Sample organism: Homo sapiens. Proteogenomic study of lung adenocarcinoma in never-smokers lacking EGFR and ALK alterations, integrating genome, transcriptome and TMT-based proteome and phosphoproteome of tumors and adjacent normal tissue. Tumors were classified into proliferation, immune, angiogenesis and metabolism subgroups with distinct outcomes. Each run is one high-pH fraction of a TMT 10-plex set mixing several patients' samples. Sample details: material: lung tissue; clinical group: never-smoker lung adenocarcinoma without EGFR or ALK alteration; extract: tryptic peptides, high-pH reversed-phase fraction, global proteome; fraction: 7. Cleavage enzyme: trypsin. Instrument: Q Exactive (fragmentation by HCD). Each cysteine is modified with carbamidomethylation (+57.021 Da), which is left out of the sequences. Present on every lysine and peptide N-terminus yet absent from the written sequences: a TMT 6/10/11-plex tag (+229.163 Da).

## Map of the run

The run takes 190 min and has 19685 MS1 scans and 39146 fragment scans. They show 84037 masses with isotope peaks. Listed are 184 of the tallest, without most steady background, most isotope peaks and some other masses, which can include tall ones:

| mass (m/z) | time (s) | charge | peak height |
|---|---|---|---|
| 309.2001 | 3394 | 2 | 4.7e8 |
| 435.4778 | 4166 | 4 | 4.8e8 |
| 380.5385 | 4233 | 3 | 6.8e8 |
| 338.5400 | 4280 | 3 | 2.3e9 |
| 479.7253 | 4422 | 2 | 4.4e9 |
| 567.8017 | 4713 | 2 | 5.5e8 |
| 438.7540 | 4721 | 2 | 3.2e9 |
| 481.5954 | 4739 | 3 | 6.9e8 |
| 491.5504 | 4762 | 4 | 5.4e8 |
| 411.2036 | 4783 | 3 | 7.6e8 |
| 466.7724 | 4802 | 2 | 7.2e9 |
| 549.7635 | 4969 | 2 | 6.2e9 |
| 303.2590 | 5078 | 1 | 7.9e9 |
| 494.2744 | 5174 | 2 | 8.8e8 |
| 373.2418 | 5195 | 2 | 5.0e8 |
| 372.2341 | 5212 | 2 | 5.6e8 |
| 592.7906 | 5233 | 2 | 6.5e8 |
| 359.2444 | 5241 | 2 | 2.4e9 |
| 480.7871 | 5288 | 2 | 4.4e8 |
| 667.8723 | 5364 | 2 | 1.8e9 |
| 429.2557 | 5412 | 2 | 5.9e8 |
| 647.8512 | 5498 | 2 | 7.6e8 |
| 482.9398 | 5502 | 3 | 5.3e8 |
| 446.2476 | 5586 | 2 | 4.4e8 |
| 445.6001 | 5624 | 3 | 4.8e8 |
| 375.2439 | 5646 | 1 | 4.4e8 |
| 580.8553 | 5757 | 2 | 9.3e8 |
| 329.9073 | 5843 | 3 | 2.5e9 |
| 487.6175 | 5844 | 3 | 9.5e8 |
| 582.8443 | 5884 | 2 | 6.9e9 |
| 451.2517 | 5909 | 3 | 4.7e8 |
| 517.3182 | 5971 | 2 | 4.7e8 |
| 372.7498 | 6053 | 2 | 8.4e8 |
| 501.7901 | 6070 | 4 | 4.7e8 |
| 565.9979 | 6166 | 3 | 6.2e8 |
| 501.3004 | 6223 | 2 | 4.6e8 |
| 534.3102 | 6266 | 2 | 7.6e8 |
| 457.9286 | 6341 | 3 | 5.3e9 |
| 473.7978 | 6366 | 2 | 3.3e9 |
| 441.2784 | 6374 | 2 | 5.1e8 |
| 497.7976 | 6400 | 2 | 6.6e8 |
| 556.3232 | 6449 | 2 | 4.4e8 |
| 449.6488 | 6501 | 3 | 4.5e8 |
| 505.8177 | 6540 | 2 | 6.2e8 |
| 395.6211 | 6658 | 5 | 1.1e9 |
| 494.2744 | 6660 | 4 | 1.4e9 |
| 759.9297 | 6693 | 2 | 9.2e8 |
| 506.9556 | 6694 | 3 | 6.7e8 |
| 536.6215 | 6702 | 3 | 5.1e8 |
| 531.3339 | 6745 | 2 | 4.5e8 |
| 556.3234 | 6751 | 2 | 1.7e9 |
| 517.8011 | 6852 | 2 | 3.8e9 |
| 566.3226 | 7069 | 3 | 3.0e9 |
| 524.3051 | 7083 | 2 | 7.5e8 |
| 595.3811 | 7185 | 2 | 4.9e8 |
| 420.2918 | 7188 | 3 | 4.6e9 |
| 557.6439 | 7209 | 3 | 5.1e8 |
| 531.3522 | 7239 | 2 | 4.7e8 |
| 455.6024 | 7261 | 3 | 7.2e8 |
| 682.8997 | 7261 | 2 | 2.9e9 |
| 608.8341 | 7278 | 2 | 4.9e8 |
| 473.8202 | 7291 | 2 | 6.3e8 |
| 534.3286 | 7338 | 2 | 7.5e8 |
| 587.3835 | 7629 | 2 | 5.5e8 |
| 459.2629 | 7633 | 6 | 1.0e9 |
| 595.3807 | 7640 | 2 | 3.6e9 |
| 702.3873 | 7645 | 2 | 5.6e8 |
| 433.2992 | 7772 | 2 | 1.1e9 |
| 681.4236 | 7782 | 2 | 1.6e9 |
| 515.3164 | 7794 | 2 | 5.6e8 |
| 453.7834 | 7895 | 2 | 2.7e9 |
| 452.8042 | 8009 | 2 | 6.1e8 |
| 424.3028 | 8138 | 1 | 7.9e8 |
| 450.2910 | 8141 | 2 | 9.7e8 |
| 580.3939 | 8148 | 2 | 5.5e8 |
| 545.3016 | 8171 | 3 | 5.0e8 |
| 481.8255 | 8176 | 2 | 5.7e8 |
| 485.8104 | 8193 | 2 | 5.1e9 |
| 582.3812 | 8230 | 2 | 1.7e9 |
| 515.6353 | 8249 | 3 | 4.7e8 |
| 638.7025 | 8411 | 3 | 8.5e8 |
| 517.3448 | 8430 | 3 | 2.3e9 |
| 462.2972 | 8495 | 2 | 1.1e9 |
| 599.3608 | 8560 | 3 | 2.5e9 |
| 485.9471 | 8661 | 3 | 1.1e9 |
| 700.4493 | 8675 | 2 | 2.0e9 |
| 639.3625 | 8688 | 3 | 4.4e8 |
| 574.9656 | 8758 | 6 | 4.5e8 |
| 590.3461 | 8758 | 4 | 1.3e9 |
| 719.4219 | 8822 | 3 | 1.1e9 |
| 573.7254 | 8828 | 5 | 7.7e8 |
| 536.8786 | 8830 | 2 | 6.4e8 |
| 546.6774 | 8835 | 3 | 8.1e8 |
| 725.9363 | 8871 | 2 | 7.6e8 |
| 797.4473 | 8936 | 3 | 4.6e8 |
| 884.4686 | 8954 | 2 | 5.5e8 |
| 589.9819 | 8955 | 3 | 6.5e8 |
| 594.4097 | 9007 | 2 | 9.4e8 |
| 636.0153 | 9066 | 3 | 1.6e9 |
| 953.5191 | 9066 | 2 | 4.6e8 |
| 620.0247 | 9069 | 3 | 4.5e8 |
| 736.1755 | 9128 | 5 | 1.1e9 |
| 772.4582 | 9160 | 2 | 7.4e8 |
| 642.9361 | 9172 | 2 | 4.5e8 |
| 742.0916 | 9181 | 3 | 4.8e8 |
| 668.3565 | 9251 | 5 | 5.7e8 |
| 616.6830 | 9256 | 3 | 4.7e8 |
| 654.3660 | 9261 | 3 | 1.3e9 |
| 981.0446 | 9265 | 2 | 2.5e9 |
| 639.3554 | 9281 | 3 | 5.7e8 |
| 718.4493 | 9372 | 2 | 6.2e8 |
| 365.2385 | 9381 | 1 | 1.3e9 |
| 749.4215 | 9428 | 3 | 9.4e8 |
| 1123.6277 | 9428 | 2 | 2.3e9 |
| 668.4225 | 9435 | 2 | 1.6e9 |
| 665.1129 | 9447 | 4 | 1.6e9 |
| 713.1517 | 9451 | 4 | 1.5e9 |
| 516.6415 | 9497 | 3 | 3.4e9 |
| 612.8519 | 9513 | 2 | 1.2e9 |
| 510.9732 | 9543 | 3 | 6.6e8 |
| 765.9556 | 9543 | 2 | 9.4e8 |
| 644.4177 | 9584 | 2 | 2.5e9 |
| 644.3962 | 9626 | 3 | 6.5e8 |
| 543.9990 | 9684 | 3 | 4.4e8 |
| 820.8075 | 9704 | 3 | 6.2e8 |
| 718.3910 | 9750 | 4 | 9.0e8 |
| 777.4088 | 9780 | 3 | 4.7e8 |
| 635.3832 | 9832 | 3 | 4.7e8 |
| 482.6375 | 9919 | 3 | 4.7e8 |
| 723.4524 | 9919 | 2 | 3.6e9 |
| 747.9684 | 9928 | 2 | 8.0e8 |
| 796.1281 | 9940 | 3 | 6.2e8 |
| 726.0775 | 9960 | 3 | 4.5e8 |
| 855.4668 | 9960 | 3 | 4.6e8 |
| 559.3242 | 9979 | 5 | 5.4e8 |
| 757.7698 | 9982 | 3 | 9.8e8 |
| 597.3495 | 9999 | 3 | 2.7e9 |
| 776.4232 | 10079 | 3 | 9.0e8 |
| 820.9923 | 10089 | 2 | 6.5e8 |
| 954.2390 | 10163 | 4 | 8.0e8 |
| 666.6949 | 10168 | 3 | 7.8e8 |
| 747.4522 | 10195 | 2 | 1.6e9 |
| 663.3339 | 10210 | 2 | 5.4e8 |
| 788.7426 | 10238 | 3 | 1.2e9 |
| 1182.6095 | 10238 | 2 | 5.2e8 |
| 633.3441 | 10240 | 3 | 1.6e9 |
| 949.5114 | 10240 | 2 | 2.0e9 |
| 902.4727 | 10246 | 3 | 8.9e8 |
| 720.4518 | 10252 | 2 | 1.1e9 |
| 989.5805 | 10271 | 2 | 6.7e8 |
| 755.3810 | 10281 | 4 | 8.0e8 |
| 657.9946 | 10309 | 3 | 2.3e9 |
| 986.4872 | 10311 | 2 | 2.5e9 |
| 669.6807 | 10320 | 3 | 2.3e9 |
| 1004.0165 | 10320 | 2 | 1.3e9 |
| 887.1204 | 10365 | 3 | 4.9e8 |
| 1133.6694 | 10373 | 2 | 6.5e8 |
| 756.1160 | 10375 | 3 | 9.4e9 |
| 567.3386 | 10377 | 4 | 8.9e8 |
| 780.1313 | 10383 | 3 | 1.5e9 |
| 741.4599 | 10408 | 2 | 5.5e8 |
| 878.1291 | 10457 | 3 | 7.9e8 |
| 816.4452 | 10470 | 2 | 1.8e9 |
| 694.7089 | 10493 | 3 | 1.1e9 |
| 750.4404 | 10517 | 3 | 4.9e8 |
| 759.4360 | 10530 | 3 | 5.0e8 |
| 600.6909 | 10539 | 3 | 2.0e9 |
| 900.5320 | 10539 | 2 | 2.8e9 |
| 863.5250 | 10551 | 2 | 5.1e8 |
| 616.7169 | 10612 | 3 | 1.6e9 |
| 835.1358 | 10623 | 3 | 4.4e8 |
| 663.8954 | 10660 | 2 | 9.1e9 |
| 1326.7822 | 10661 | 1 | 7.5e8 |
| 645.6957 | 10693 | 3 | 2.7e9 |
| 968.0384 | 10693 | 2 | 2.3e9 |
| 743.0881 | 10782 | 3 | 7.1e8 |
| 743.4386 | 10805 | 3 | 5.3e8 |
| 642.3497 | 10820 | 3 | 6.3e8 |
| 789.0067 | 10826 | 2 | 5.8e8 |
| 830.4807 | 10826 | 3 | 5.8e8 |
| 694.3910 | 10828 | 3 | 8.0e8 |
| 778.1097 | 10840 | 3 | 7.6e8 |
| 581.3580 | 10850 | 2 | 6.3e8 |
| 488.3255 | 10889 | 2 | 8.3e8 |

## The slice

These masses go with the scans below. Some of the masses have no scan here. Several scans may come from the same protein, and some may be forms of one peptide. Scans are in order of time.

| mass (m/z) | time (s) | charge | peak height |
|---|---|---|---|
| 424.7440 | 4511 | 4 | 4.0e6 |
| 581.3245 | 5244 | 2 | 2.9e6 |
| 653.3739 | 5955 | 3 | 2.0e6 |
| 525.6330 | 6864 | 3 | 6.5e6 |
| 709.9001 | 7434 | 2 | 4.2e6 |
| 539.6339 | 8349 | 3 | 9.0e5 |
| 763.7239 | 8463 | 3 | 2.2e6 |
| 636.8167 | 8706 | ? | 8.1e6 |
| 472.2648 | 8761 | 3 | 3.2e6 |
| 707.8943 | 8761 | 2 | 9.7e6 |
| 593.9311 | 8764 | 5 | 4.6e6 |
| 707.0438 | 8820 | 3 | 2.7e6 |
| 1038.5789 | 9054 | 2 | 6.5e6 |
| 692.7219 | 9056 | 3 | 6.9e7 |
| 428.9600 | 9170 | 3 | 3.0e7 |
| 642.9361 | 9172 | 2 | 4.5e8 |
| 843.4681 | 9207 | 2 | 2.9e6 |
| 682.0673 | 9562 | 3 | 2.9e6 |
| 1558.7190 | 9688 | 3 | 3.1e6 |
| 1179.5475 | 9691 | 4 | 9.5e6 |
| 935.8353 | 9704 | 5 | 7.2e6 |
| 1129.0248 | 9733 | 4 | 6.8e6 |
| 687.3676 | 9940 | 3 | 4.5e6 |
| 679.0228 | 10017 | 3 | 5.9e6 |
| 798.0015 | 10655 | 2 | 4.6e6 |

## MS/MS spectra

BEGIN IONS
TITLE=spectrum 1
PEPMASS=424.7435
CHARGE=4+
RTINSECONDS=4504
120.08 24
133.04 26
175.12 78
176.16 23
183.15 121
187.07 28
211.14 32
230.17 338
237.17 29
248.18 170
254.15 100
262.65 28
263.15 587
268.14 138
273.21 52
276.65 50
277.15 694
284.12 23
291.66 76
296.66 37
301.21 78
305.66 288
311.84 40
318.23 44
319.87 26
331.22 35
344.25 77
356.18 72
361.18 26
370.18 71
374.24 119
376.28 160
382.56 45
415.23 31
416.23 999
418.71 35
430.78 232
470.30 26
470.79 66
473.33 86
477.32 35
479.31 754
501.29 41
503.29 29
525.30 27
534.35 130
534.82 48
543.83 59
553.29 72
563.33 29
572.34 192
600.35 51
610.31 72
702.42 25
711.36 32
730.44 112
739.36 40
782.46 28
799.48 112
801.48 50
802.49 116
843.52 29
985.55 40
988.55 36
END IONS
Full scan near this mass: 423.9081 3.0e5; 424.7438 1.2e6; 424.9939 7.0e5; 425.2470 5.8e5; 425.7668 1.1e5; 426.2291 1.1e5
Fragment ions: 376.28 (y1 +K), 477.32 (y2 +T), 534.35 (y3 +G), 374.24 (y5^2 +GR), 430.78 (y6^2 +I), 479.31 (y7^2 +P), 319.87 (y7^3), 543.83 (y8^2 +E), 572.34 (y9^2 +G), 301.21 (b1 +A), 416.23 (b2 +D), 553.29 (b3 +H), 277.15 (b3^2), 610.31 (b4 +G), 305.66 (b4^2), 739.36 (b5 +E), 370.18 (b5^2), 418.71 (b6^2 +P), 730.44 (y5-17), 843.52 (y6-17), 470.30 (y7-18^2), 470.79 (y7-17^2), 534.82 (y8-18^2), 563.33 (y9-18^2), 268.14 (b3-18^2), 296.66 (b4-18^2), 361.18 (b5-18^2), 273.21 (a1), 525.30 (a3), 711.36 (a5), 183.15 (int. PI-28), 187.07 (int. GE), 211.14 (int. PI), 284.12 (int. GEP), 230.17 (whole tag)
Sequence: ADHGEPIGRGTK
Probability correct: 99%
Other contenders: none

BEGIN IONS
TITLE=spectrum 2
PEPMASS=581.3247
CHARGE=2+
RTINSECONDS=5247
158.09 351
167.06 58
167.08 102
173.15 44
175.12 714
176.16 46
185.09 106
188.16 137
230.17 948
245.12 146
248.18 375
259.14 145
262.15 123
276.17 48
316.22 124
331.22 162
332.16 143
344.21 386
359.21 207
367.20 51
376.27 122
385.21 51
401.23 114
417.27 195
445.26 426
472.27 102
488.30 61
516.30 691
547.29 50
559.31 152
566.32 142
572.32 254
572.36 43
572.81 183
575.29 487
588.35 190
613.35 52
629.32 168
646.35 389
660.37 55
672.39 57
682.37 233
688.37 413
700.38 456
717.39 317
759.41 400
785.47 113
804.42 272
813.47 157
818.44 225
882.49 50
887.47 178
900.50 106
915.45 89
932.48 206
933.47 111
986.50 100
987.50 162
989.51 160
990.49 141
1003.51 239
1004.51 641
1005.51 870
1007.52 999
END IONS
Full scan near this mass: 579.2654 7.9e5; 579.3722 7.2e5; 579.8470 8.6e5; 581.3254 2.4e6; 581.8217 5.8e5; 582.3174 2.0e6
Fragment ions: 175.12 (y1 +R), 262.15 (y2 +S), 646.35 (y6), 717.39 (y7 +A), 818.44 (y8 +T), 344.21 (b1 +N), 445.26 (b2 +T), 516.30 (b3 +A), 613.35 (b4 +P), 700.38 (b5 +S), 813.47 (b6 +L), 900.50 (b7 +S), 158.09 (y1-17), 245.12 (y2-17), 332.16 (y3-17), 629.32 (y6-17), 682.37 (b5-18), 882.49 (b7-18), 316.22 (a1), 417.27 (a2), 488.30 (a3), 672.39 (a5), 785.47 (a6), 572.32 (precursor-18^2), 572.81 (precursor-17^2), 385.21 (int. PSLS), 230.17 (whole tag)
Sequence: NTAPSLSSR
Probability correct: 99%
Other contenders: none

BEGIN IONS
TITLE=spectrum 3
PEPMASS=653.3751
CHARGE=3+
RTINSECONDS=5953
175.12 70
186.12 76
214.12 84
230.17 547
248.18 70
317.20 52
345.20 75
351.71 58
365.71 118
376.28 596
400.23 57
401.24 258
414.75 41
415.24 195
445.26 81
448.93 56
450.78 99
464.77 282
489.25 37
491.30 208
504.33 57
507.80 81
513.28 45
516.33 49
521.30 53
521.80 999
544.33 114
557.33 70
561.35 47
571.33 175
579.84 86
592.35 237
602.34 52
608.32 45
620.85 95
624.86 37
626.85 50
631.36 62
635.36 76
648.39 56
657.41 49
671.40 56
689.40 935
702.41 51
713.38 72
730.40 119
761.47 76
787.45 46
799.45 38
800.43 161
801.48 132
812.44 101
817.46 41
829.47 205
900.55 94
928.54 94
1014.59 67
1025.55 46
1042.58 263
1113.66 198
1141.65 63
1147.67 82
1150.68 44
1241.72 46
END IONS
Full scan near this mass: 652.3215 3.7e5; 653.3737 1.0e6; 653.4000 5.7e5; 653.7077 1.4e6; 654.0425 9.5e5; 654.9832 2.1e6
Fragment ions: 376.28 (y1 +K), 491.30 (y2 +D), 592.35 (y3 +T), 689.40 (y4 +P), 345.20 (y4^2), 817.46 (y5 +Q), 602.34 (b3 +RSE), 730.40 (b5 +GA), 365.71 (b5^2), 829.47 (b6 +V), 415.24 (b6^2), 928.54 (b7 +V), 464.77 (b7^2), 1042.58 (b8 +N), 521.80 (b8^2), 1141.65 (b9 +V), 571.33 (b9^2), 635.36 (b10^2 +Q), 671.40 (y4-18), 799.45 (y5-18), 800.43 (y5-17), 400.23 (y5-18^2), 713.38 (b5-17), 812.44 (b6-17), 1025.55 (b8-17), 513.28 (b8-17^2), 626.85 (b10-17^2), 702.41 (a5), 900.55 (a7), 1014.59 (a8), 1113.66 (a9), 186.12 (int. VN-28), 214.12 (int. VN), 230.17 (whole tag)
Sequence: RSEGAVVNVQPTDK
Probability correct: 99%
Other contenders: none
Likely also present: SQVISNAK, charge 2, m/z 652.90; its peaks: 445.26 (b2), 544.33 (b3), 561.35 (y3), 648.39 (y4), 657.41 (b4), 761.47 (y5)

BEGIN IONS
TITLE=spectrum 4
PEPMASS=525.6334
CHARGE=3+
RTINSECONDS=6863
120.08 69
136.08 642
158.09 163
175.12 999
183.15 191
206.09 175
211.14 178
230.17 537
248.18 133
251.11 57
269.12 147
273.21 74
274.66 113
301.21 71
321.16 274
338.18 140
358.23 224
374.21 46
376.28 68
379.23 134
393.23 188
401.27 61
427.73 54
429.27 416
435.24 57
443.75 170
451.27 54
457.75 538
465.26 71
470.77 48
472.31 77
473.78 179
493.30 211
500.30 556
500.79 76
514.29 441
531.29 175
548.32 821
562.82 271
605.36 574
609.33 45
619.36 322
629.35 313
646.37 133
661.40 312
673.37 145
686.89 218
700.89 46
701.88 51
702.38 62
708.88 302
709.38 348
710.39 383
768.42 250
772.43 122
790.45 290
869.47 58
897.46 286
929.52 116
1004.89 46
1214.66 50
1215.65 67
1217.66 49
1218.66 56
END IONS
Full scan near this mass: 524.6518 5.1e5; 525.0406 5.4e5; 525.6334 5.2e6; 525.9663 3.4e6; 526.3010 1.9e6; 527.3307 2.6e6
Fragment ions: 175.12 (y1 +R), 338.18 (y2 +Y), 451.27 (y3 +L), 548.32 (y4 +P), 274.66 (y4^2), 661.40 (y5 +L), 790.45 (y6 +E), 473.78 (y7^2 +R), 1217.66 (y10 +AAE), 609.33 (y10^2), 301.21 (b1 +A), 358.23 (b2 +G), 429.27 (b3 +A), 500.30 (b4 +A), 629.35 (b5 +E), 393.23 (b6^2 +R), 457.75 (b7^2 +E), 514.29 (b8^2 +L), 562.82 (b9^2 +P), 619.36 (b10^2 +L), 700.89 (b11^2 +Y), 158.09 (y1-17), 321.16 (y2-17), 531.29 (y4-17), 772.43 (y6-18), 929.52 (y7-17), 465.26 (y7-17^2), 768.42 (b6-17), 897.46 (b7-17), 273.21 (a1), 401.27 (a3), 472.31 (a4), 183.15 (int. LP-28), 211.14 (int. LP), 374.21 (int. PLY), 136.08 (Y immonium), 230.17 (whole tag), 1218.66 (y10 iso1)
Sequence: AGAAERELPLYR
Probability correct: 99%
Other contenders: none

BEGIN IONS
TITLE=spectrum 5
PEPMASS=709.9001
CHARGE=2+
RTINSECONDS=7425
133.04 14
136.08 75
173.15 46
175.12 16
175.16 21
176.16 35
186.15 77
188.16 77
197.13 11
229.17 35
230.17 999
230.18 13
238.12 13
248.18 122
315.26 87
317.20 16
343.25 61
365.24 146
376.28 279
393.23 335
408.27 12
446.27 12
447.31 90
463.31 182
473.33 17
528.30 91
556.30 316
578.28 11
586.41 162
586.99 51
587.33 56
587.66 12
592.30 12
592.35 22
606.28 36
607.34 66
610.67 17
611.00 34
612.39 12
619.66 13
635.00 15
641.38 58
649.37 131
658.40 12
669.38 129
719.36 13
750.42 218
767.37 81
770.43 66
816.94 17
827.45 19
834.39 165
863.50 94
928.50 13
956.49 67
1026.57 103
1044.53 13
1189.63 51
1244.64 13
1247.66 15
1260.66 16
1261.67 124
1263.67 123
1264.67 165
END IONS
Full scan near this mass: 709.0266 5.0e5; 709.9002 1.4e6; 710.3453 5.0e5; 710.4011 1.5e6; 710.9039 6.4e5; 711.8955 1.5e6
Fragment ions: 376.28 (y1 +K), 463.31 (y2 +S), 592.35 (y3 +E), 649.37 (y4 +G), 750.42 (y5 +T), 863.50 (y6 +I), 1026.57 (y7 +Y), 393.23 (b1 +Y), 556.30 (b2 +Y), 669.38 (b3 +I), 770.43 (b4 +T), 827.45 (b5 +G), 956.49 (b6 +E), 365.24 (a1), 528.30 (a2), 641.38 (a3), 928.50 (a6), 136.08 (Y immonium), 230.17 (whole tag)
Sequence: YYITGESK
Probability correct: 99%
Other contenders: none

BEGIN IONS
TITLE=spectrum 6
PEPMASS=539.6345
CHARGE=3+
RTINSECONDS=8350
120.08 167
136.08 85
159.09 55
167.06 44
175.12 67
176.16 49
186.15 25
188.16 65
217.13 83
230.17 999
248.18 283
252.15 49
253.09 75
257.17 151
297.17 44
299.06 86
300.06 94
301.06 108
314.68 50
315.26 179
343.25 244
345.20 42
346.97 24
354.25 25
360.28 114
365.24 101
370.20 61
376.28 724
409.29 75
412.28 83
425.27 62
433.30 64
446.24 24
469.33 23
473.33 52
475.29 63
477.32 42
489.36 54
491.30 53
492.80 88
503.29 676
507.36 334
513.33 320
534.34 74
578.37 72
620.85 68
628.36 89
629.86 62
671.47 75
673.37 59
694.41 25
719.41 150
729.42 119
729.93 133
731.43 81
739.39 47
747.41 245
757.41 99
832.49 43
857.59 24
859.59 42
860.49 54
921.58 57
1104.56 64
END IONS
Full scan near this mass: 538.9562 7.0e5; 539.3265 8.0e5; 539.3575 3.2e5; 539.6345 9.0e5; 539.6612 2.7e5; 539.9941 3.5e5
Fragment ions: 376.28 (y1 +K), 513.33 (y2 +H), 257.17 (y2^2), 628.36 (y3 +D), 314.68 (y3^2), 757.41 (y4 +E), 343.25 (b1 +L), 503.29 (b2 +C), 747.41 (b4 +PF), 860.49 (b5 +L), 1104.56 (b7 +ED), 739.39 (y4-18), 370.20 (y4-18^2), 315.26 (a1), 475.29 (a2), 719.41 (a4), 832.49 (a5), 253.09 (int. DH), 120.08 (F immonium), 230.17 (whole tag)
Sequence: LCPFLEDHK
Probability correct: 99%
Other contenders: none

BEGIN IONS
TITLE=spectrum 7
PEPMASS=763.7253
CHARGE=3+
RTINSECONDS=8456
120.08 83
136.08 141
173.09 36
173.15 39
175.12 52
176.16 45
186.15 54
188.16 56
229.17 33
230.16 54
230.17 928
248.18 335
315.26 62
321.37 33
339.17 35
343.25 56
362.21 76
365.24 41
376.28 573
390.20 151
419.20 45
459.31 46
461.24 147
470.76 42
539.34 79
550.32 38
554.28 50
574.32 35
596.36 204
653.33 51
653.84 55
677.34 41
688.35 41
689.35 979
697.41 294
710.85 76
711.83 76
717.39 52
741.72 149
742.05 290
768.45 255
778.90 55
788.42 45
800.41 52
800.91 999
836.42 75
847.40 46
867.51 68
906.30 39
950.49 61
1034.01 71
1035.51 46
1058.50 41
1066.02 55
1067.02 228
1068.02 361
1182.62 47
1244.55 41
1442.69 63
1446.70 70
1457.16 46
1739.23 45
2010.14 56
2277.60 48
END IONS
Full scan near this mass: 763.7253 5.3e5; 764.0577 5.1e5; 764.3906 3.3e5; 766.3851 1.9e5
Fragment ions: 376.28 (y1 +K), 539.34 (y2 +Y), 596.36 (y3 +G), 697.41 (y4 +T), 768.45 (y5 +A), 867.51 (y6 +V), 1182.62 (y9 +GEE), 800.91 (y12^2 +FRD), 950.49 (y15^2 +ALD), 390.20 (b1 +C), 461.24 (b2 +A), 574.32 (b3 +L), 689.35 (b4 +D), 836.42 (b5 +F), 554.28 (b7^2 +RD), 711.83 (b10^2 +GEE), 847.40 (b13^2 +VAT), 362.21 (a1), 173.09 (int. AT), 419.20 (int. DFR), 120.08 (F immonium), 136.08 (Y immonium), 230.17 (whole tag)
Sequence: CALDFRDGEEVATGYK
Probability correct: 99%
Other contenders: none

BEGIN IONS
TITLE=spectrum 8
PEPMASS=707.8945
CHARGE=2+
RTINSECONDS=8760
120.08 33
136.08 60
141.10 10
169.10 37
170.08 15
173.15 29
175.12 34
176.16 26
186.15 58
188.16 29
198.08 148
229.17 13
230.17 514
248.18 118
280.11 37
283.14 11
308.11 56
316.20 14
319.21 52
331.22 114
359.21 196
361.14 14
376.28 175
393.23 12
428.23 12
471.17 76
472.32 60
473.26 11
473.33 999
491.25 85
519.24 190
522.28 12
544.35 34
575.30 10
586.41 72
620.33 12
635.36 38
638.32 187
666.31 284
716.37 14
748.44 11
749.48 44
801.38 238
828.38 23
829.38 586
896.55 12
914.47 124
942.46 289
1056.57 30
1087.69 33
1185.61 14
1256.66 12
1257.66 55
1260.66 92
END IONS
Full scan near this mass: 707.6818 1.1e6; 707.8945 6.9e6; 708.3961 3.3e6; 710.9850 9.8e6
Fragment ions: 376.28 (y1 +K), 473.33 (y2 +P), 586.41 (y3 +I), 749.48 (y4 +Y), 896.55 (y5 +F), 1056.57 (y6 +C), 359.21 (b1 +E), 519.24 (b2 +C), 666.31 (b3 +F), 829.38 (b4 +Y), 942.46 (b5 +I), 331.22 (a1), 491.25 (a2), 638.32 (a3), 801.38 (a4), 914.47 (a5), 280.11 (int. CF-28), 308.11 (int. CF), 471.17 (int. CFY), 120.08 (F immonium), 136.08 (Y immonium), 230.17 (whole tag)
Sequence: ECFYIPK
Probability correct: 99%
Other contenders: none

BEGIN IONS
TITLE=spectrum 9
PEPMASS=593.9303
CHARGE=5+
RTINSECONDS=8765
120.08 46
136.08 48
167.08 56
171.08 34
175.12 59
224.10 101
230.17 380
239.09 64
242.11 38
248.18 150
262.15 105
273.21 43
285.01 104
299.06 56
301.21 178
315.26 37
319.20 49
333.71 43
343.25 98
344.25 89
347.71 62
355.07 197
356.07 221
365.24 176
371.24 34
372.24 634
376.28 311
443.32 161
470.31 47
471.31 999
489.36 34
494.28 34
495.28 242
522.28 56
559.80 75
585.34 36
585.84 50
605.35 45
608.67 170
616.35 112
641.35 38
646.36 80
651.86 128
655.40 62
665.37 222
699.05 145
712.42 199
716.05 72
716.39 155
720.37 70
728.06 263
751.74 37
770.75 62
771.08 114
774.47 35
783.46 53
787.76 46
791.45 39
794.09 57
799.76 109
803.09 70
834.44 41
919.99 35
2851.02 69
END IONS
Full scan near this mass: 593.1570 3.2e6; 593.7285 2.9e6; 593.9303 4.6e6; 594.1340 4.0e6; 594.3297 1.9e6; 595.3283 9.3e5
Fragment ions: 175.12 (y1 +R), 301.21 (b1 +A), 372.24 (b2 +A), 471.31 (b3 +V), 655.40 (b5 +PS), 712.42 (b6 +G), 783.46 (b7 +A), 273.21 (a1), 344.25 (a2), 443.32 (a3), 224.10 (int. PSG-18), 242.11 (int. PSG), 136.08 (Y immonium), 230.17 (whole tag)
Sequence: AAVPSGASTGIYEALELRDGDKQR selected as M+3
Probability correct: 90%
Other contenders: none

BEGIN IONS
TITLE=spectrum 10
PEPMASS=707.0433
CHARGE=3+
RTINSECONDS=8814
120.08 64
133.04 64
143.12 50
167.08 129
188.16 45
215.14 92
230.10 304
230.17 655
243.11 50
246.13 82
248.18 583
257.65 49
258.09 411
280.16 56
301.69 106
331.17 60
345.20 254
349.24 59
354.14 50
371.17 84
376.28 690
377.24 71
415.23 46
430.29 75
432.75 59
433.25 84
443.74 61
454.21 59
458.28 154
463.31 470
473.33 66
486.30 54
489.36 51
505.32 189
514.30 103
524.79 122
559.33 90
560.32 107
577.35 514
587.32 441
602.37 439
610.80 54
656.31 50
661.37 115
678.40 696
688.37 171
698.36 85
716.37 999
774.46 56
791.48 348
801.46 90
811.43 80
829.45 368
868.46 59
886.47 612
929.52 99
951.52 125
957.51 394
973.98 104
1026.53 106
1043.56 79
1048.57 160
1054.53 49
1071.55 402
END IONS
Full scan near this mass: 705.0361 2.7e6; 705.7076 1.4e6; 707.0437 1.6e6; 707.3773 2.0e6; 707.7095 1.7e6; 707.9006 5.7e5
Fragment ions: 376.28 (y1 +K), 463.31 (y2 +S), 577.35 (y3 +N), 678.40 (y4 +T), 791.48 (y5 +L), 951.52 (y6 +C), 1048.57 (y7 +P), 524.79 (y7^2), 345.20 (b1 +D), 458.28 (b2 +L), 587.32 (b3 +E), 716.37 (b4 +E), 829.45 (b5 +L), 886.47 (b6 +G), 957.51 (b7 +A), 1071.55 (b8 +N), 560.32 (y3-17), 661.37 (y4-17), 774.46 (y5-17), 698.36 (b4-18), 868.46 (b6-18), 1054.53 (b8-17), 430.29 (a2), 559.33 (a3), 688.37 (a4), 801.46 (a5), 929.52 (a7), 1043.56 (a8), 215.14 (int. LT), 230.10 (int. PC-28), 243.11 (int. GAN), 258.09 (int. PC), 371.17 (int. PCL), 133.04 (C(cam) immonium), 230.17 (whole tag)
Sequence: DLEELGANPCLTNSK
Probability correct: 99%
Other contenders: none

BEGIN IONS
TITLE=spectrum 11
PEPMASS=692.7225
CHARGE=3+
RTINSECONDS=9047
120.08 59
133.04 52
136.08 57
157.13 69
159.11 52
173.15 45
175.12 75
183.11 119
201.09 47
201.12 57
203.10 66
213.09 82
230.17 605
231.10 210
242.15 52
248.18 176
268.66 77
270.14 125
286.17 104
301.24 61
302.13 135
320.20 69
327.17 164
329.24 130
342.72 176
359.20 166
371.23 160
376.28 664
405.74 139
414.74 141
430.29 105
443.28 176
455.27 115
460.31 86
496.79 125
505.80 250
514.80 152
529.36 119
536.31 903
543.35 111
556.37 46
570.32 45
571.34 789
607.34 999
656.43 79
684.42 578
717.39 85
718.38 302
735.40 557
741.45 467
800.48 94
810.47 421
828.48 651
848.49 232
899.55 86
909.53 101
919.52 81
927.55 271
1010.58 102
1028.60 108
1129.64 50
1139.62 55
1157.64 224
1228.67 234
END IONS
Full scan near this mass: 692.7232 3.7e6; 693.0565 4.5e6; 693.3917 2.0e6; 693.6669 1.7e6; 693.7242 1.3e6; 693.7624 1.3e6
Fragment ions: 376.28 (y1 +K), 536.31 (y2 +C), 268.66 (y2^2), 607.34 (y3 +A), 735.40 (y4 +Q), 848.49 (y5 +I), 919.52 (y6 +A), 329.24 (b1 +V), 443.28 (b2 +N), 571.34 (b3 +Q), 684.42 (b4 +I), 741.45 (b5 +G), 828.48 (b6 +S), 927.55 (b7 +V), 1028.60 (b8 +T), 1157.64 (b9 +E), 1228.67 (b10 +A), 717.39 (y4-18), 718.38 (y4-17), 810.47 (b6-18), 909.53 (b7-18), 1010.58 (b8-18), 1139.62 (b9-18), 301.24 (a1), 543.35 (a3), 656.43 (a4), 800.48 (a6), 899.55 (a7), 1129.64 (a9), 183.11 (int. VT-18), 201.09 (int. EA), 201.12 (int. VT), 203.10 (int. TE-28), 213.09 (int. TE-18), 231.10 (int. TE), 242.15 (int. QI), 302.13 (int. TEA), 133.04 (C(cam) immonium), 230.17 (whole tag)
Sequence: VNQIGSVTEAIQACK
Probability correct: 99%
Other contenders: none

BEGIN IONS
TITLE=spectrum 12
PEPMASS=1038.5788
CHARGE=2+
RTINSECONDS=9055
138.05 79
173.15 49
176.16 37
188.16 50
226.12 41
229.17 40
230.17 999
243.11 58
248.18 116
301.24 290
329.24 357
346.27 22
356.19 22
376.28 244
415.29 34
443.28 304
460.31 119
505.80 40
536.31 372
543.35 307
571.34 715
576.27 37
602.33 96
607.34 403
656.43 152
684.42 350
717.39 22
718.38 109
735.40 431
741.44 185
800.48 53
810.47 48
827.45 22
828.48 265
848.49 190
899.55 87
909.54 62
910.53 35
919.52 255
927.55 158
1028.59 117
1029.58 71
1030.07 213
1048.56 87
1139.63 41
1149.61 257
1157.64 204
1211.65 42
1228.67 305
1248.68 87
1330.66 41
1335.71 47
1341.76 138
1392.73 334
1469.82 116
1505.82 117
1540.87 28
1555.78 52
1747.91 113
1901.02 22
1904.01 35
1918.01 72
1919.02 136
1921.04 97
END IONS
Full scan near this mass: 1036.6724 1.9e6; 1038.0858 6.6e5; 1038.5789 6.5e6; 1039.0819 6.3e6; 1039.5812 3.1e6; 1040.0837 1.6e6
The same neutral mass as scan 11, at another charge and at about the same time. Shared peaks include scan 11's b9, b10, y1, y2, y3, y4, y5 and y6.
Fragment ions: 376.28 (y1 +K), 536.31 (y2 +C), 607.34 (y3 +A), 735.40 (y4 +Q), 848.49 (y5 +I), 919.52 (y6 +A), 1048.56 (y7 +E), 1149.61 (y8 +T), 1248.68 (y9 +V), 1335.71 (y10 +S), 1392.73 (y11 +G), 1505.82 (y12 +I), 1747.91 (y14 +NQ), 329.24 (b1 +V), 443.28 (b2 +N), 571.34 (b3 +Q), 684.42 (b4 +I), 741.44 (b5 +G), 828.48 (b6 +S), 927.55 (b7 +V), 1028.59 (b8 +T), 1157.64 (b9 +E), 1228.67 (b10 +A), 1341.76 (b11 +I), 1469.82 (b12 +Q), 717.39 (y4-18), 718.38 (y4-17), 810.47 (b6-18), 909.54 (b7-18), 1139.63 (b9-18), 1211.65 (b10-17), 301.24 (a1), 415.29 (a2), 543.35 (a3), 656.43 (a4), 800.48 (a6), 899.55 (a7), 1029.58 (precursor-18^2), 1030.07 (precursor-17^2), 243.11 (int. NQ), 356.19 (int. NQI), 230.17 (whole tag)
Sequence: VNQIGSVTEAIQACK
Probability correct: 99%
Other contenders: none

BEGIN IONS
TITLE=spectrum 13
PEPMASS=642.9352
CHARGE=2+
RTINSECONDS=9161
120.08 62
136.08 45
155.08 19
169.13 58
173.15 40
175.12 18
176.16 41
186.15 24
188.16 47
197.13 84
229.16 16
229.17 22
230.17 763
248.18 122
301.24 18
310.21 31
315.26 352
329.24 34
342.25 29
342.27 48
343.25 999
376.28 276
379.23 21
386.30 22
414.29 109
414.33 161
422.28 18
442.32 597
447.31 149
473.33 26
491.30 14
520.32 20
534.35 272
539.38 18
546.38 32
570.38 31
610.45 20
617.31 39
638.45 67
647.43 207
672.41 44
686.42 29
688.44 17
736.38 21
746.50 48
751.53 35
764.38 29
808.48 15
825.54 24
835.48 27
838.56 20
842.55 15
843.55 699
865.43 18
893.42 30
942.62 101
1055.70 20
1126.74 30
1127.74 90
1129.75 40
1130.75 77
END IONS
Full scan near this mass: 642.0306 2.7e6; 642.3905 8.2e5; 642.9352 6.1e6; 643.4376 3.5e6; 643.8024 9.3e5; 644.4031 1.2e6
Fragment ions: 376.28 (y1 +K), 447.31 (y2 +A), 534.35 (y3 +S), 647.43 (y4 +L), 746.50 (y5 +V), 843.55 (y6 +P), 422.28 (y6^2), 942.62 (y7 +V), 343.25 (b1 +L), 442.32 (b2 +V), 539.38 (b3 +P), 638.45 (b4 +V), 751.53 (b5 +L), 838.56 (b6 +S), 825.54 (y6-18), 315.26 (a1), 414.33 (a2), 610.45 (a4), 169.13 (int. VP-28), 197.13 (int. VP), 310.21 (int. PVL), 230.17 (whole tag)
Sequence: LVPVLSAK
Probability correct: 99%
Other contenders: none

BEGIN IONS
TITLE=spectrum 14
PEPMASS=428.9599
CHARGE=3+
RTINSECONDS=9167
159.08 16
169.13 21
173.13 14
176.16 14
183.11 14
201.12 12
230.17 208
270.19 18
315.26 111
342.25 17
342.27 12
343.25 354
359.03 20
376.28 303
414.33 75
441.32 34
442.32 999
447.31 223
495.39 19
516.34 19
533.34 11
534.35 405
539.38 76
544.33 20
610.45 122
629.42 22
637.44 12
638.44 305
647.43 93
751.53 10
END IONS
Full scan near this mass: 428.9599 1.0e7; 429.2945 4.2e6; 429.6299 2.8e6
The same neutral mass as scan 13, in a different charge state and at about the same time. The peaks in common include scan 13's b2, b3, b4, b5, y1, y2, y3 and y4.
Fragment ions: 376.28 (y1 +K), 447.31 (y2 +A), 534.35 (y3 +S), 647.43 (y4 +L), 343.25 (b1 +L), 442.32 (b2 +V), 539.38 (b3 +P), 638.44 (b4 +V), 751.53 (b5 +L), 516.34 (y3-18), 629.42 (y4-18), 315.26 (a1), 414.33 (a2), 610.45 (a4), 159.08 (int. SA), 173.13 (int. LS-28), 183.11 (int. LS-18), 201.12 (int. LS), 230.17 (whole tag)
Sequence: LVPVLSAK
Probability correct: 99%
Other contenders: none

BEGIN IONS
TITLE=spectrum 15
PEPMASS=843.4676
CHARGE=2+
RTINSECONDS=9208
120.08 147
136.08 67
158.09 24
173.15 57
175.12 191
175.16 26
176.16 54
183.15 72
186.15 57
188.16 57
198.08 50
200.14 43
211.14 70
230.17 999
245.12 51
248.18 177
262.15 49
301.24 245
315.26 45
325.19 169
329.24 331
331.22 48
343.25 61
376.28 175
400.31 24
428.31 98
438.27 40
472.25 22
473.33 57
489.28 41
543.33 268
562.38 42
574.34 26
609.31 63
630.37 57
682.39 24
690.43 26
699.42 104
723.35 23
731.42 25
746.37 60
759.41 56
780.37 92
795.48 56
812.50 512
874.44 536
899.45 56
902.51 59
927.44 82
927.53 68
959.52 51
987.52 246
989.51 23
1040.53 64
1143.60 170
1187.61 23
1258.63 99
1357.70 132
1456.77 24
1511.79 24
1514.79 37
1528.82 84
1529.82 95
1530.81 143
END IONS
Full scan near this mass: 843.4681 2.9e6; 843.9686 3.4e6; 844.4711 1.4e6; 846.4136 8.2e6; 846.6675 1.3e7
Fragment ions: 175.12 (y1 +R), 262.15 (y2 +S), 489.28 (y4 +NI), 699.42 (y6 +PL), 812.50 (y7 +L), 927.53 (y8 +D), 1143.60 (y10 +SE), 1258.63 (y11 +D), 1357.70 (y12 +V), 329.24 (b1 +V), 428.31 (b2 +V), 543.33 (b3 +D), 630.37 (b4 +S), 759.41 (b5 +E), 874.44 (b6 +D), 987.52 (b7 +L), 158.09 (y1-17), 245.12 (y2-17), 472.25 (y4-17), 682.39 (y6-17), 795.48 (y7-17), 301.24 (a1), 400.31 (a2), 731.42 (a5), 959.52 (a7), 183.15 (int. LP-28), 211.14 (int. LP), 325.19 (int. PLN), 438.27 (int. LPLN), 230.17 (whole tag)
Sequence: VVDSEDLPLNISR
Probability correct: 80%
Other contenders: VVDSEDIPLNLSR 15%
The I/L forms fit the peaks equally well.

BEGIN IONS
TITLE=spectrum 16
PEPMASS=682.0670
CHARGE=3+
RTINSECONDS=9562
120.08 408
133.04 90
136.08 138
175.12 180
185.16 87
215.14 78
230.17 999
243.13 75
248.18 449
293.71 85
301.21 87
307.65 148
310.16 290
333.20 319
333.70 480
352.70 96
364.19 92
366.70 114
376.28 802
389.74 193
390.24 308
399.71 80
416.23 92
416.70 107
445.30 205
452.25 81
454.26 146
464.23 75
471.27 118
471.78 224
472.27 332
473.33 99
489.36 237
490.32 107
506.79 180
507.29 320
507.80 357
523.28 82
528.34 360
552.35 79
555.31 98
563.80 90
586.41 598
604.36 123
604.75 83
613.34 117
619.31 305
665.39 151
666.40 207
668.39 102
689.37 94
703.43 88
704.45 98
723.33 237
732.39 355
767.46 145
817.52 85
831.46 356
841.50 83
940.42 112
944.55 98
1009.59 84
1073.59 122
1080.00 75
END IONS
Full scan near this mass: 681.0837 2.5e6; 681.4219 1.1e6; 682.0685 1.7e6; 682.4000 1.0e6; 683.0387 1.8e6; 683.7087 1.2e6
Fragment ions: 376.28 (y1 +K), 489.36 (y2 +L), 586.41 (y3 +P), 293.71 (y3^2), 472.27 (b2 +NQ), 619.31 (b3 +M[Oxidation]), 732.39 (b4 +I), 831.46 (b5 +V), 944.55 (b6 +I), 1073.59 (b7 +E), 841.50 (y6-17), 704.45 (y11-18^2), 454.26 (b2-18), 555.31 (b3-64), 668.39 (b4-64), 767.46 (b5-64), 1009.59 (b7-64), 230.17 (whole tag)
Sequence: NQM[Oxidation]IVIELGTNPLK
Probability correct: 99%
Other contenders: none

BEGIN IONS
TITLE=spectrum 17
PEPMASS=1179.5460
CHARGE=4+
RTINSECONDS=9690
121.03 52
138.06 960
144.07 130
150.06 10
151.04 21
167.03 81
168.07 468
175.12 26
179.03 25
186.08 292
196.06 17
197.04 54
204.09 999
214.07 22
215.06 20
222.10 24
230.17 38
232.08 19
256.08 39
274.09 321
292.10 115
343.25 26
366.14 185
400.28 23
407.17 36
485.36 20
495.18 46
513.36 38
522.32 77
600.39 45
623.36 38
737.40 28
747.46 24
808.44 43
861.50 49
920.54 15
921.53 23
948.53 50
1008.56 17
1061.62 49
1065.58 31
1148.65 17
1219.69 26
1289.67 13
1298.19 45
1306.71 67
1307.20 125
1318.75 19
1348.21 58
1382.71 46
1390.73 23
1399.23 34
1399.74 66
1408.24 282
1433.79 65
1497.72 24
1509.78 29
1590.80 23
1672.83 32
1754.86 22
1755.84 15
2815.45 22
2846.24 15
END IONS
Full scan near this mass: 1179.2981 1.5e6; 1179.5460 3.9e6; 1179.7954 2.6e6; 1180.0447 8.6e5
Fragment ions: 175.12 (y1 +R), 522.32 (y4 +PHL), 623.36 (y5 +T), 737.40 (y6 +N), 808.44 (y7 +A), 921.53 (y8 +L), 1008.56 (y9 +S), 1065.58 (y10 +G), 343.25 (b1 +L), 400.28 (b2 +G), 513.36 (b3 +L), 600.39 (b4 +S), 747.46 (b5 +F), 861.50 (b6 +N), 948.53 (b7 +S), 1061.62 (b8 +I), 1148.65 (b9 +S), 1219.69 (b10 +A), 1318.75 (b11 +V), 1433.79 (b12 +D), 485.36 (a3), 920.54 (a7), 138.06 (HexNAc fragment), 144.07 (HexNAc fragment), 168.07 (HexNAc-2H2O), 186.08 (HexNAc-H2O), 204.09 (HexNAc), 366.14 (HexHexNAc), 1306.71 (Y0^2), 1408.24 (Y1^2), 1509.78 (Y2^2), 1590.80 (Y3^2), 230.17 (whole tag), 1307.20 (Y0^2 iso1)
Sequence: LGLSFNSISAVDNGSLANTPHLR with an N-glycan of about 2102 Da, composition not settled, taking the precursor as the M+1 isotope peak
Probability correct: 90%
Other contenders: none

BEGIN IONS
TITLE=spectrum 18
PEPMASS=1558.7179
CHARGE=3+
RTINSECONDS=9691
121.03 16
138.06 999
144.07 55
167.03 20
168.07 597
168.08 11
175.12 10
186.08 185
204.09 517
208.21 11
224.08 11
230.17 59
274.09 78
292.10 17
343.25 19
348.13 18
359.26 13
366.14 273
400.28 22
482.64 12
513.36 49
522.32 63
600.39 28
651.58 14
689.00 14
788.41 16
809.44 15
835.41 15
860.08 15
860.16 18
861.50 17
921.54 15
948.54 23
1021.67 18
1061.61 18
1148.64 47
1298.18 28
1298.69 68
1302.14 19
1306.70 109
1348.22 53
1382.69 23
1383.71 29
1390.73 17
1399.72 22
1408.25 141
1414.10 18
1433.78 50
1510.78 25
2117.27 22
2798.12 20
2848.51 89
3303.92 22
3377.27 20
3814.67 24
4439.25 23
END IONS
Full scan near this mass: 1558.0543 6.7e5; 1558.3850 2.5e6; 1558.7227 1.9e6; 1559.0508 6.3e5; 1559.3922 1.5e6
Fragment ions: 175.12 (y1 +R), 522.32 (y4 +PHL), 921.54 (y8), 343.25 (b1 +L), 400.28 (b2 +G), 513.36 (b3 +L), 600.39 (b4 +S), 861.50 (b6 +FN), 948.54 (b7 +S), 1061.61 (b8 +I), 1148.64 (b9 +S), 1433.78 (b12 +AVD), 138.06 (HexNAc fragment), 144.07 (HexNAc fragment), 168.07 (HexNAc-2H2O), 186.08 (HexNAc-H2O), 204.09 (HexNAc), 366.14 (HexHexNAc), 1306.70 (Y0^2), 1408.25 (Y1^2), 230.17 (whole tag)
Sequence: LGLSFNSISAVDNGSLANTPHLR, glycosylated (about 2061 Da of glycan, composition uncertain), taking the precursor as the M+1 isotope peak
Probability correct: 90%
Other contenders: none

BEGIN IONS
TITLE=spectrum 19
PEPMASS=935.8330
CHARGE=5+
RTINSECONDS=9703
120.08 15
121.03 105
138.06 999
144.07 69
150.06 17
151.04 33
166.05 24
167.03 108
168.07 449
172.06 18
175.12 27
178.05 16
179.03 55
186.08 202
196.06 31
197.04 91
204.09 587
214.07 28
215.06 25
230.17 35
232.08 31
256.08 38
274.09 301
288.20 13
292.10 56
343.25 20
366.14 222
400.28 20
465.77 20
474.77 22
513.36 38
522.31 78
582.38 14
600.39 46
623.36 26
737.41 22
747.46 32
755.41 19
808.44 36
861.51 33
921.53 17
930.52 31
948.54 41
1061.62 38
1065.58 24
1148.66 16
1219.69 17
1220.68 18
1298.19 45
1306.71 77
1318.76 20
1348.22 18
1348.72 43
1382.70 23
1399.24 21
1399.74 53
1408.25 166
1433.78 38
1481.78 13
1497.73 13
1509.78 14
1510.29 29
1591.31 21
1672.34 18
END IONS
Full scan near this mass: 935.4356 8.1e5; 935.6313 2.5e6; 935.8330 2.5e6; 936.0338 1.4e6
Fragment ions: 175.12 (y1 +R), 288.20 (y2 +L), 522.31 (y4 +PH), 623.36 (y5 +T), 737.41 (y6 +N), 808.44 (y7 +A), 921.53 (y8 +L), 1065.58 (y10 +GS), 343.25 (b1 +L), 400.28 (b2 +G), 513.36 (b3 +L), 600.39 (b4 +S), 747.46 (b5 +F), 861.51 (b6 +N), 948.54 (b7 +S), 1061.62 (b8 +I), 1148.66 (b9 +S), 1219.69 (b10 +A), 1318.76 (b11 +V), 1433.78 (b12 +D), 582.38 (b4-18), 930.52 (b7-18), 138.06 (HexNAc fragment), 144.07 (HexNAc fragment), 168.07 (HexNAc-2H2O), 186.08 (HexNAc-H2O), 204.09 (HexNAc), 366.14 (HexHexNAc), 1306.71 (Y0^2), 1408.25 (Y1^2), 1509.78 (Y2^2), 120.08 (F immonium), 230.17 (whole tag), 1510.29 (Y2^2 iso1)
Sequence: LGLSFNSISAVDNGSLANTPHLR, glycosylated (about 2061 Da of glycan, composition uncertain), taking the precursor as the M+2 isotope peak
Probability correct: 90%
Other contenders: none

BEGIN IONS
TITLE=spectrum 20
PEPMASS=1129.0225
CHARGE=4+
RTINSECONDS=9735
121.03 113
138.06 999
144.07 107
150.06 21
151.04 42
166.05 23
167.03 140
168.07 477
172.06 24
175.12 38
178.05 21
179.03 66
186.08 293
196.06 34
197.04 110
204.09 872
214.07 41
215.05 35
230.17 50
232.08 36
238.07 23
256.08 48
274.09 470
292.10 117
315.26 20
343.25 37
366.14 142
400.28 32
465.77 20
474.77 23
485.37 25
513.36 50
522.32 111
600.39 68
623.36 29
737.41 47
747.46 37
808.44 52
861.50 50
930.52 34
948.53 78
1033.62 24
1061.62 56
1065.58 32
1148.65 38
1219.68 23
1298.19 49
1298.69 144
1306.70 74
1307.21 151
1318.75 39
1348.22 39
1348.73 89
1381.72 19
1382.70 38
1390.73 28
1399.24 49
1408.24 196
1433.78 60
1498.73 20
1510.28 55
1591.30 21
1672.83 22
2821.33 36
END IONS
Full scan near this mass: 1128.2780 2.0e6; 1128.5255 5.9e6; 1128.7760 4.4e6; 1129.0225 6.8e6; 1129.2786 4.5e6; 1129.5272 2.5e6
Fragment ions: 175.12 (y1 +R), 522.32 (y4 +PHL), 623.36 (y5 +T), 737.41 (y6 +N), 808.44 (y7 +A), 1065.58 (y10 +GSL), 343.25 (b1 +L), 400.28 (b2 +G), 513.36 (b3 +L), 600.39 (b4 +S), 747.46 (b5 +F), 861.50 (b6 +N), 948.53 (b7 +S), 1061.62 (b8 +I), 1148.65 (b9 +S), 1219.68 (b10 +A), 1318.75 (b11 +V), 1433.78 (b12 +D), 930.52 (b7-18), 315.26 (a1), 485.37 (a3), 1033.62 (a8), 138.06 (HexNAc fragment), 144.07 (HexNAc fragment), 168.07 (HexNAc-2H2O), 186.08 (HexNAc-H2O), 204.09 (HexNAc), 366.14 (HexHexNAc), 1306.70 (Y0^2), 1408.24 (Y1^2), 230.17 (whole tag), 1307.21 (Y0^2 iso1)
Sequence: LGLSFNSISAVDNGSLANTPHLR, glycosylated (about 1899 Da of glycan, composition uncertain), taking the precursor as the M+2 isotope peak
Probability correct: 90%
Other contenders: none

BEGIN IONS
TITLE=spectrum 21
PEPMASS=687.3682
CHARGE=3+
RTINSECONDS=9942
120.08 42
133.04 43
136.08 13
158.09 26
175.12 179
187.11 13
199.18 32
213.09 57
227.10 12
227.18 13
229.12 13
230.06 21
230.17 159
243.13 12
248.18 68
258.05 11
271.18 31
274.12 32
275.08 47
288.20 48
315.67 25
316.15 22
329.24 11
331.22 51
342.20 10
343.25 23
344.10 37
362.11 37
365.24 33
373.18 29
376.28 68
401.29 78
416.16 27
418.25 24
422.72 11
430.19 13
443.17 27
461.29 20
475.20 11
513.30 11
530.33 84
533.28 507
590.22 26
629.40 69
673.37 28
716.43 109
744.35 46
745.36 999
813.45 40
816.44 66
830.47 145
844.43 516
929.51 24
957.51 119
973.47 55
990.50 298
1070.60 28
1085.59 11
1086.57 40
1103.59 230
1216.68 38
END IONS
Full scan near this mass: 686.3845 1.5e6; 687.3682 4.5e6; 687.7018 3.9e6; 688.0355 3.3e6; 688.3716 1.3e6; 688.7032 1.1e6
Fragment ions: 175.12 (y1 +R), 288.20 (y2 +I), 401.29 (y3 +L), 530.33 (y4 +E), 629.40 (y5 +V), 716.43 (y6 +S), 830.47 (y7 +N), 990.50 (y8 +C), 1103.59 (y9 +L), 1216.68 (y10 +I), 331.22 (b1 +T), 418.25 (b2 +S), 533.28 (b3 +D), 745.36 (b5 +PD), 844.43 (b6 +V), 957.51 (b7 +I), 1070.60 (b8 +L), 158.09 (y1-17), 271.18 (y2-17), 513.30 (y4-17), 813.45 (y7-17), 973.47 (y8-17), 1085.59 (y9-18), 1086.57 (y9-17), 816.44 (a6), 929.51 (a7), 187.11 (int. SV), 199.18 (int. IL-28), 213.09 (int. DP), 227.18 (int. IL), 229.12 (int. VE), 243.13 (int. EL), 274.12 (int. LC), 275.08 (int. CN), 316.15 (int. SVE), 342.20 (int. VEL), 344.10 (int. CNS-18), 362.11 (int. CNS), 430.19 (int. NSVE), 475.20 (int. LCNS), 133.04 (C(cam) immonium), 230.17 (whole tag)
Sequence: TSDPDVILCNSVELIR
Probability correct: 99%
Other contenders: none

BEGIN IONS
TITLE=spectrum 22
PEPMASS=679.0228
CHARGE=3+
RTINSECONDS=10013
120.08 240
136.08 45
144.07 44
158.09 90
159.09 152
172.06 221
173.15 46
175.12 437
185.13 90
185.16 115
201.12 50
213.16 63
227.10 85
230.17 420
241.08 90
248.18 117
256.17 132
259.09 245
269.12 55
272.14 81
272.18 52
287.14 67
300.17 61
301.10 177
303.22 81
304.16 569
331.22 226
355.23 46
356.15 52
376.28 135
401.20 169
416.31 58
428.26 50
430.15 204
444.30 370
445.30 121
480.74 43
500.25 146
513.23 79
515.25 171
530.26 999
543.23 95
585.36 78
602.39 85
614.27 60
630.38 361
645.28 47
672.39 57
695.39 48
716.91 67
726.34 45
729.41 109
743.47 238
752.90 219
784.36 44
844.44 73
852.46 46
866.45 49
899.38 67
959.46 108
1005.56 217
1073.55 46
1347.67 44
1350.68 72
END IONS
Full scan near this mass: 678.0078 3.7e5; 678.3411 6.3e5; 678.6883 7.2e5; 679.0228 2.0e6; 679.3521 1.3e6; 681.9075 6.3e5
Fragment ions: 175.12 (y1 +R), 304.16 (y2 +E), 530.26 (y4 +PE), 645.28 (y5 +D), 401.20 (y6^2 +R), 515.25 (y8^2 +ID), 331.22 (b1 +T), 444.30 (b2 +L), 630.38 (b3 +W), 743.47 (b4 +L), 1005.56 (b6 +FD), 695.39 (b9^2 +IDR), 752.90 (b10^2 +D), 158.09 (y1-17), 287.14 (y2-17), 513.23 (y4-17), 784.36 (y6-17), 899.38 (y7-17), 303.22 (a1), 416.31 (a2), 602.39 (a3), 227.10 (int. PE), 241.08 (int. EE-18), 259.09 (int. EE), 272.14 (int. DR), 272.18 (int. LW-28), 300.17 (int. LW), 356.15 (int. PEE), 500.25 (int. DIDR), 120.08 (F immonium), 159.09 (W immonium), 230.17 (whole tag)
Sequence: TLWLFDIDRDPEER selected as M+1
Probability correct: 99%
Other contenders: none

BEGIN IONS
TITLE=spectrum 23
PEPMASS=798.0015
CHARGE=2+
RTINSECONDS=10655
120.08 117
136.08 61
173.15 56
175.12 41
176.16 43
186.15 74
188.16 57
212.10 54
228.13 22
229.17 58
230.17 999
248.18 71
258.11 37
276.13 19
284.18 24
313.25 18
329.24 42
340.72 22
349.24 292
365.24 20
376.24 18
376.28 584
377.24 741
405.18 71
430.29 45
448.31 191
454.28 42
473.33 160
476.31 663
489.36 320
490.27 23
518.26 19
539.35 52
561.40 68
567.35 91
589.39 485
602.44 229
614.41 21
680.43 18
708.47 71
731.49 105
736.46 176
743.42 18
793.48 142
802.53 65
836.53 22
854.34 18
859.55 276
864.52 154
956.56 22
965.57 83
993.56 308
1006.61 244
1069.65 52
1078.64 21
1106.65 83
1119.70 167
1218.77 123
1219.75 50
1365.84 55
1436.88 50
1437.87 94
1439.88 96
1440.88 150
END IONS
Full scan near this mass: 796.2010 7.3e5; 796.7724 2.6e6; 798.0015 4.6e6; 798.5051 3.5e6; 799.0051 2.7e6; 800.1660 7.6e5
Fragment ions: 376.28 (y1 +K), 489.36 (y2 +L), 602.44 (y3 +I), 731.49 (y4 +E), 802.53 (y5 +A), 859.55 (y6 +G), 1006.61 (y7 +F), 1119.70 (y8 +L), 1218.77 (y9 +V), 377.24 (b1 +F), 476.31 (b2 +V), 589.39 (b3 +L), 736.46 (b4 +F), 793.48 (b5 +G), 864.52 (b6 +A), 993.56 (b7 +E), 1106.65 (b8 +I), 349.24 (a1), 448.31 (a2), 561.40 (a3), 708.47 (a4), 836.53 (a6), 965.57 (a7), 258.11 (int. GAE), 276.13 (int. FGA), 405.18 (int. FGAE), 120.08 (F immonium), 230.17 (whole tag)
Sequence: FVLFGAEILK
Probability correct: 99%
Other contenders: none

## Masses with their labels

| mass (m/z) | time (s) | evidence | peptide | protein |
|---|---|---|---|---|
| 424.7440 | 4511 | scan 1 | ADHGEPIGRGTK | HSP90AB1 (or a close relative) |
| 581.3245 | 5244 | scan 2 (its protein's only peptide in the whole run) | NTAPSLSSR | CDYL (rests on one peptide) |
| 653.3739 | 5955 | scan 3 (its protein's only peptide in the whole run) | RSEGAVVNVQPTDK | IGSF3 (rests on one peptide) |
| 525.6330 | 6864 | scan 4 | AGAAERELPLYR | ENO2 |
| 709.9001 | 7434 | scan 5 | YYITGESK | HSP90AB1 (or a close relative) |
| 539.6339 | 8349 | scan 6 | LCPFLEDHK | BIRC6 |
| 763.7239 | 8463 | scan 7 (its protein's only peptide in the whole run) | CALDFRDGEEVATGYK | ARSB (rests on one peptide) |
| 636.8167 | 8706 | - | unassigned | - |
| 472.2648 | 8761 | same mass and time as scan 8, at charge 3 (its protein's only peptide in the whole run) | ECFYIPK | KYNU (rests on one peptide) |
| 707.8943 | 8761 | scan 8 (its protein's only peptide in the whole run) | ECFYIPK | KYNU (rests on one peptide) |
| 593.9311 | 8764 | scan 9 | AAVPSGASTGIYEALELRDGDKQR selected as M+3 | ENO2 |
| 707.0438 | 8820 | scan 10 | DLEELGANPCLTNSK | BIRC6 |
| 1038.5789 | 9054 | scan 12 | VNQIGSVTEAIQACK | ENO2 |
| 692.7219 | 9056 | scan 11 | VNQIGSVTEAIQACK | ENO2 |
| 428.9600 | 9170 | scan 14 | LVPVLSAK | TALDO1 |
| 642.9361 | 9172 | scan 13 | LVPVLSAK | TALDO1 |
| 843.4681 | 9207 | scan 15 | VVDSEDLPLNISR (I or L uncertain) | HSP90AB1 (or a close relative) |
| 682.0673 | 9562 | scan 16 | NQM[Oxidation]IVIELGTNPLK | DCN |
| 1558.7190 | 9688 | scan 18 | LGLSFNSISAVDNGSLANTPHLR, glycosylated (about 2061 Da of glycan, composition uncertain), taking the precursor as the M+1 isotope peak | DCN |
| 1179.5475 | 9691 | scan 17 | LGLSFNSISAVDNGSLANTPHLR with an N-glycan of about 2102 Da, composition not settled, taking the precursor as the M+1 isotope peak | DCN |
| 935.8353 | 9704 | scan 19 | LGLSFNSISAVDNGSLANTPHLR carrying about 2061 Da of N-glycan of unsettled composition, taking the precursor as the M+2 isotope peak | DCN |
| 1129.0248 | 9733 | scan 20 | LGLSFNSISAVDNGSLANTPHLR carrying about 1899 Da of N-glycan of unsettled composition, taking the precursor as the M+2 isotope peak | DCN |
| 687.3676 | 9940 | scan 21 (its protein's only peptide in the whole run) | TSDPDVILCNSVELIR | SLC7A6OS (rests on one peptide) |
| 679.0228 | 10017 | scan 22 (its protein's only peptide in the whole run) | TLWLFDIDRDPEER selected as M+1 | ARSB (rests on one peptide) |
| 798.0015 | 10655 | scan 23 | FVLFGAEILK | TALDO1 |

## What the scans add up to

- Scans 1, 5 and 15: 3 peptides of Heat shock protein HSP 90-beta (HSP90AB1, P08238). These scans cover residues 169-180, 380-392 and 484-491 of its 724 residues. Each could also come from a close relative.
- Scans 4, 9, 11 and 12: 3 peptides of Gamma-enolase (ENO2, P09104). These scans cover residues 33-56, 121-132 and 344-358 of its 434 residues.
- Scans 6 and 10: 2 peptides of Dual E2 ubiquitin-conjugating enzyme/E3 ubiquitin-protein ligase BIRC6 (BIRC6, Q9NR09). These scans cover residues 534-548 and 1170-1178 of its 4857 residues.
- Scans 7 and 22: 2 peptides of Arylsulfatase B (ARSB, P15848). These scans cover residues 192-207 and 471-484 of its 533 residues.
- Scans 13, 14 and 23: 2 peptides of Transaldolase (TALDO1, P37837). These scans cover residues 88-97 and 270-277 of its 337 residues.
- Scans 16, 17, 18, 19 and 20: 2 peptides of Decorin (DCN, P07585). These scans cover residues 174-187 and 250-272 of its 359 residues.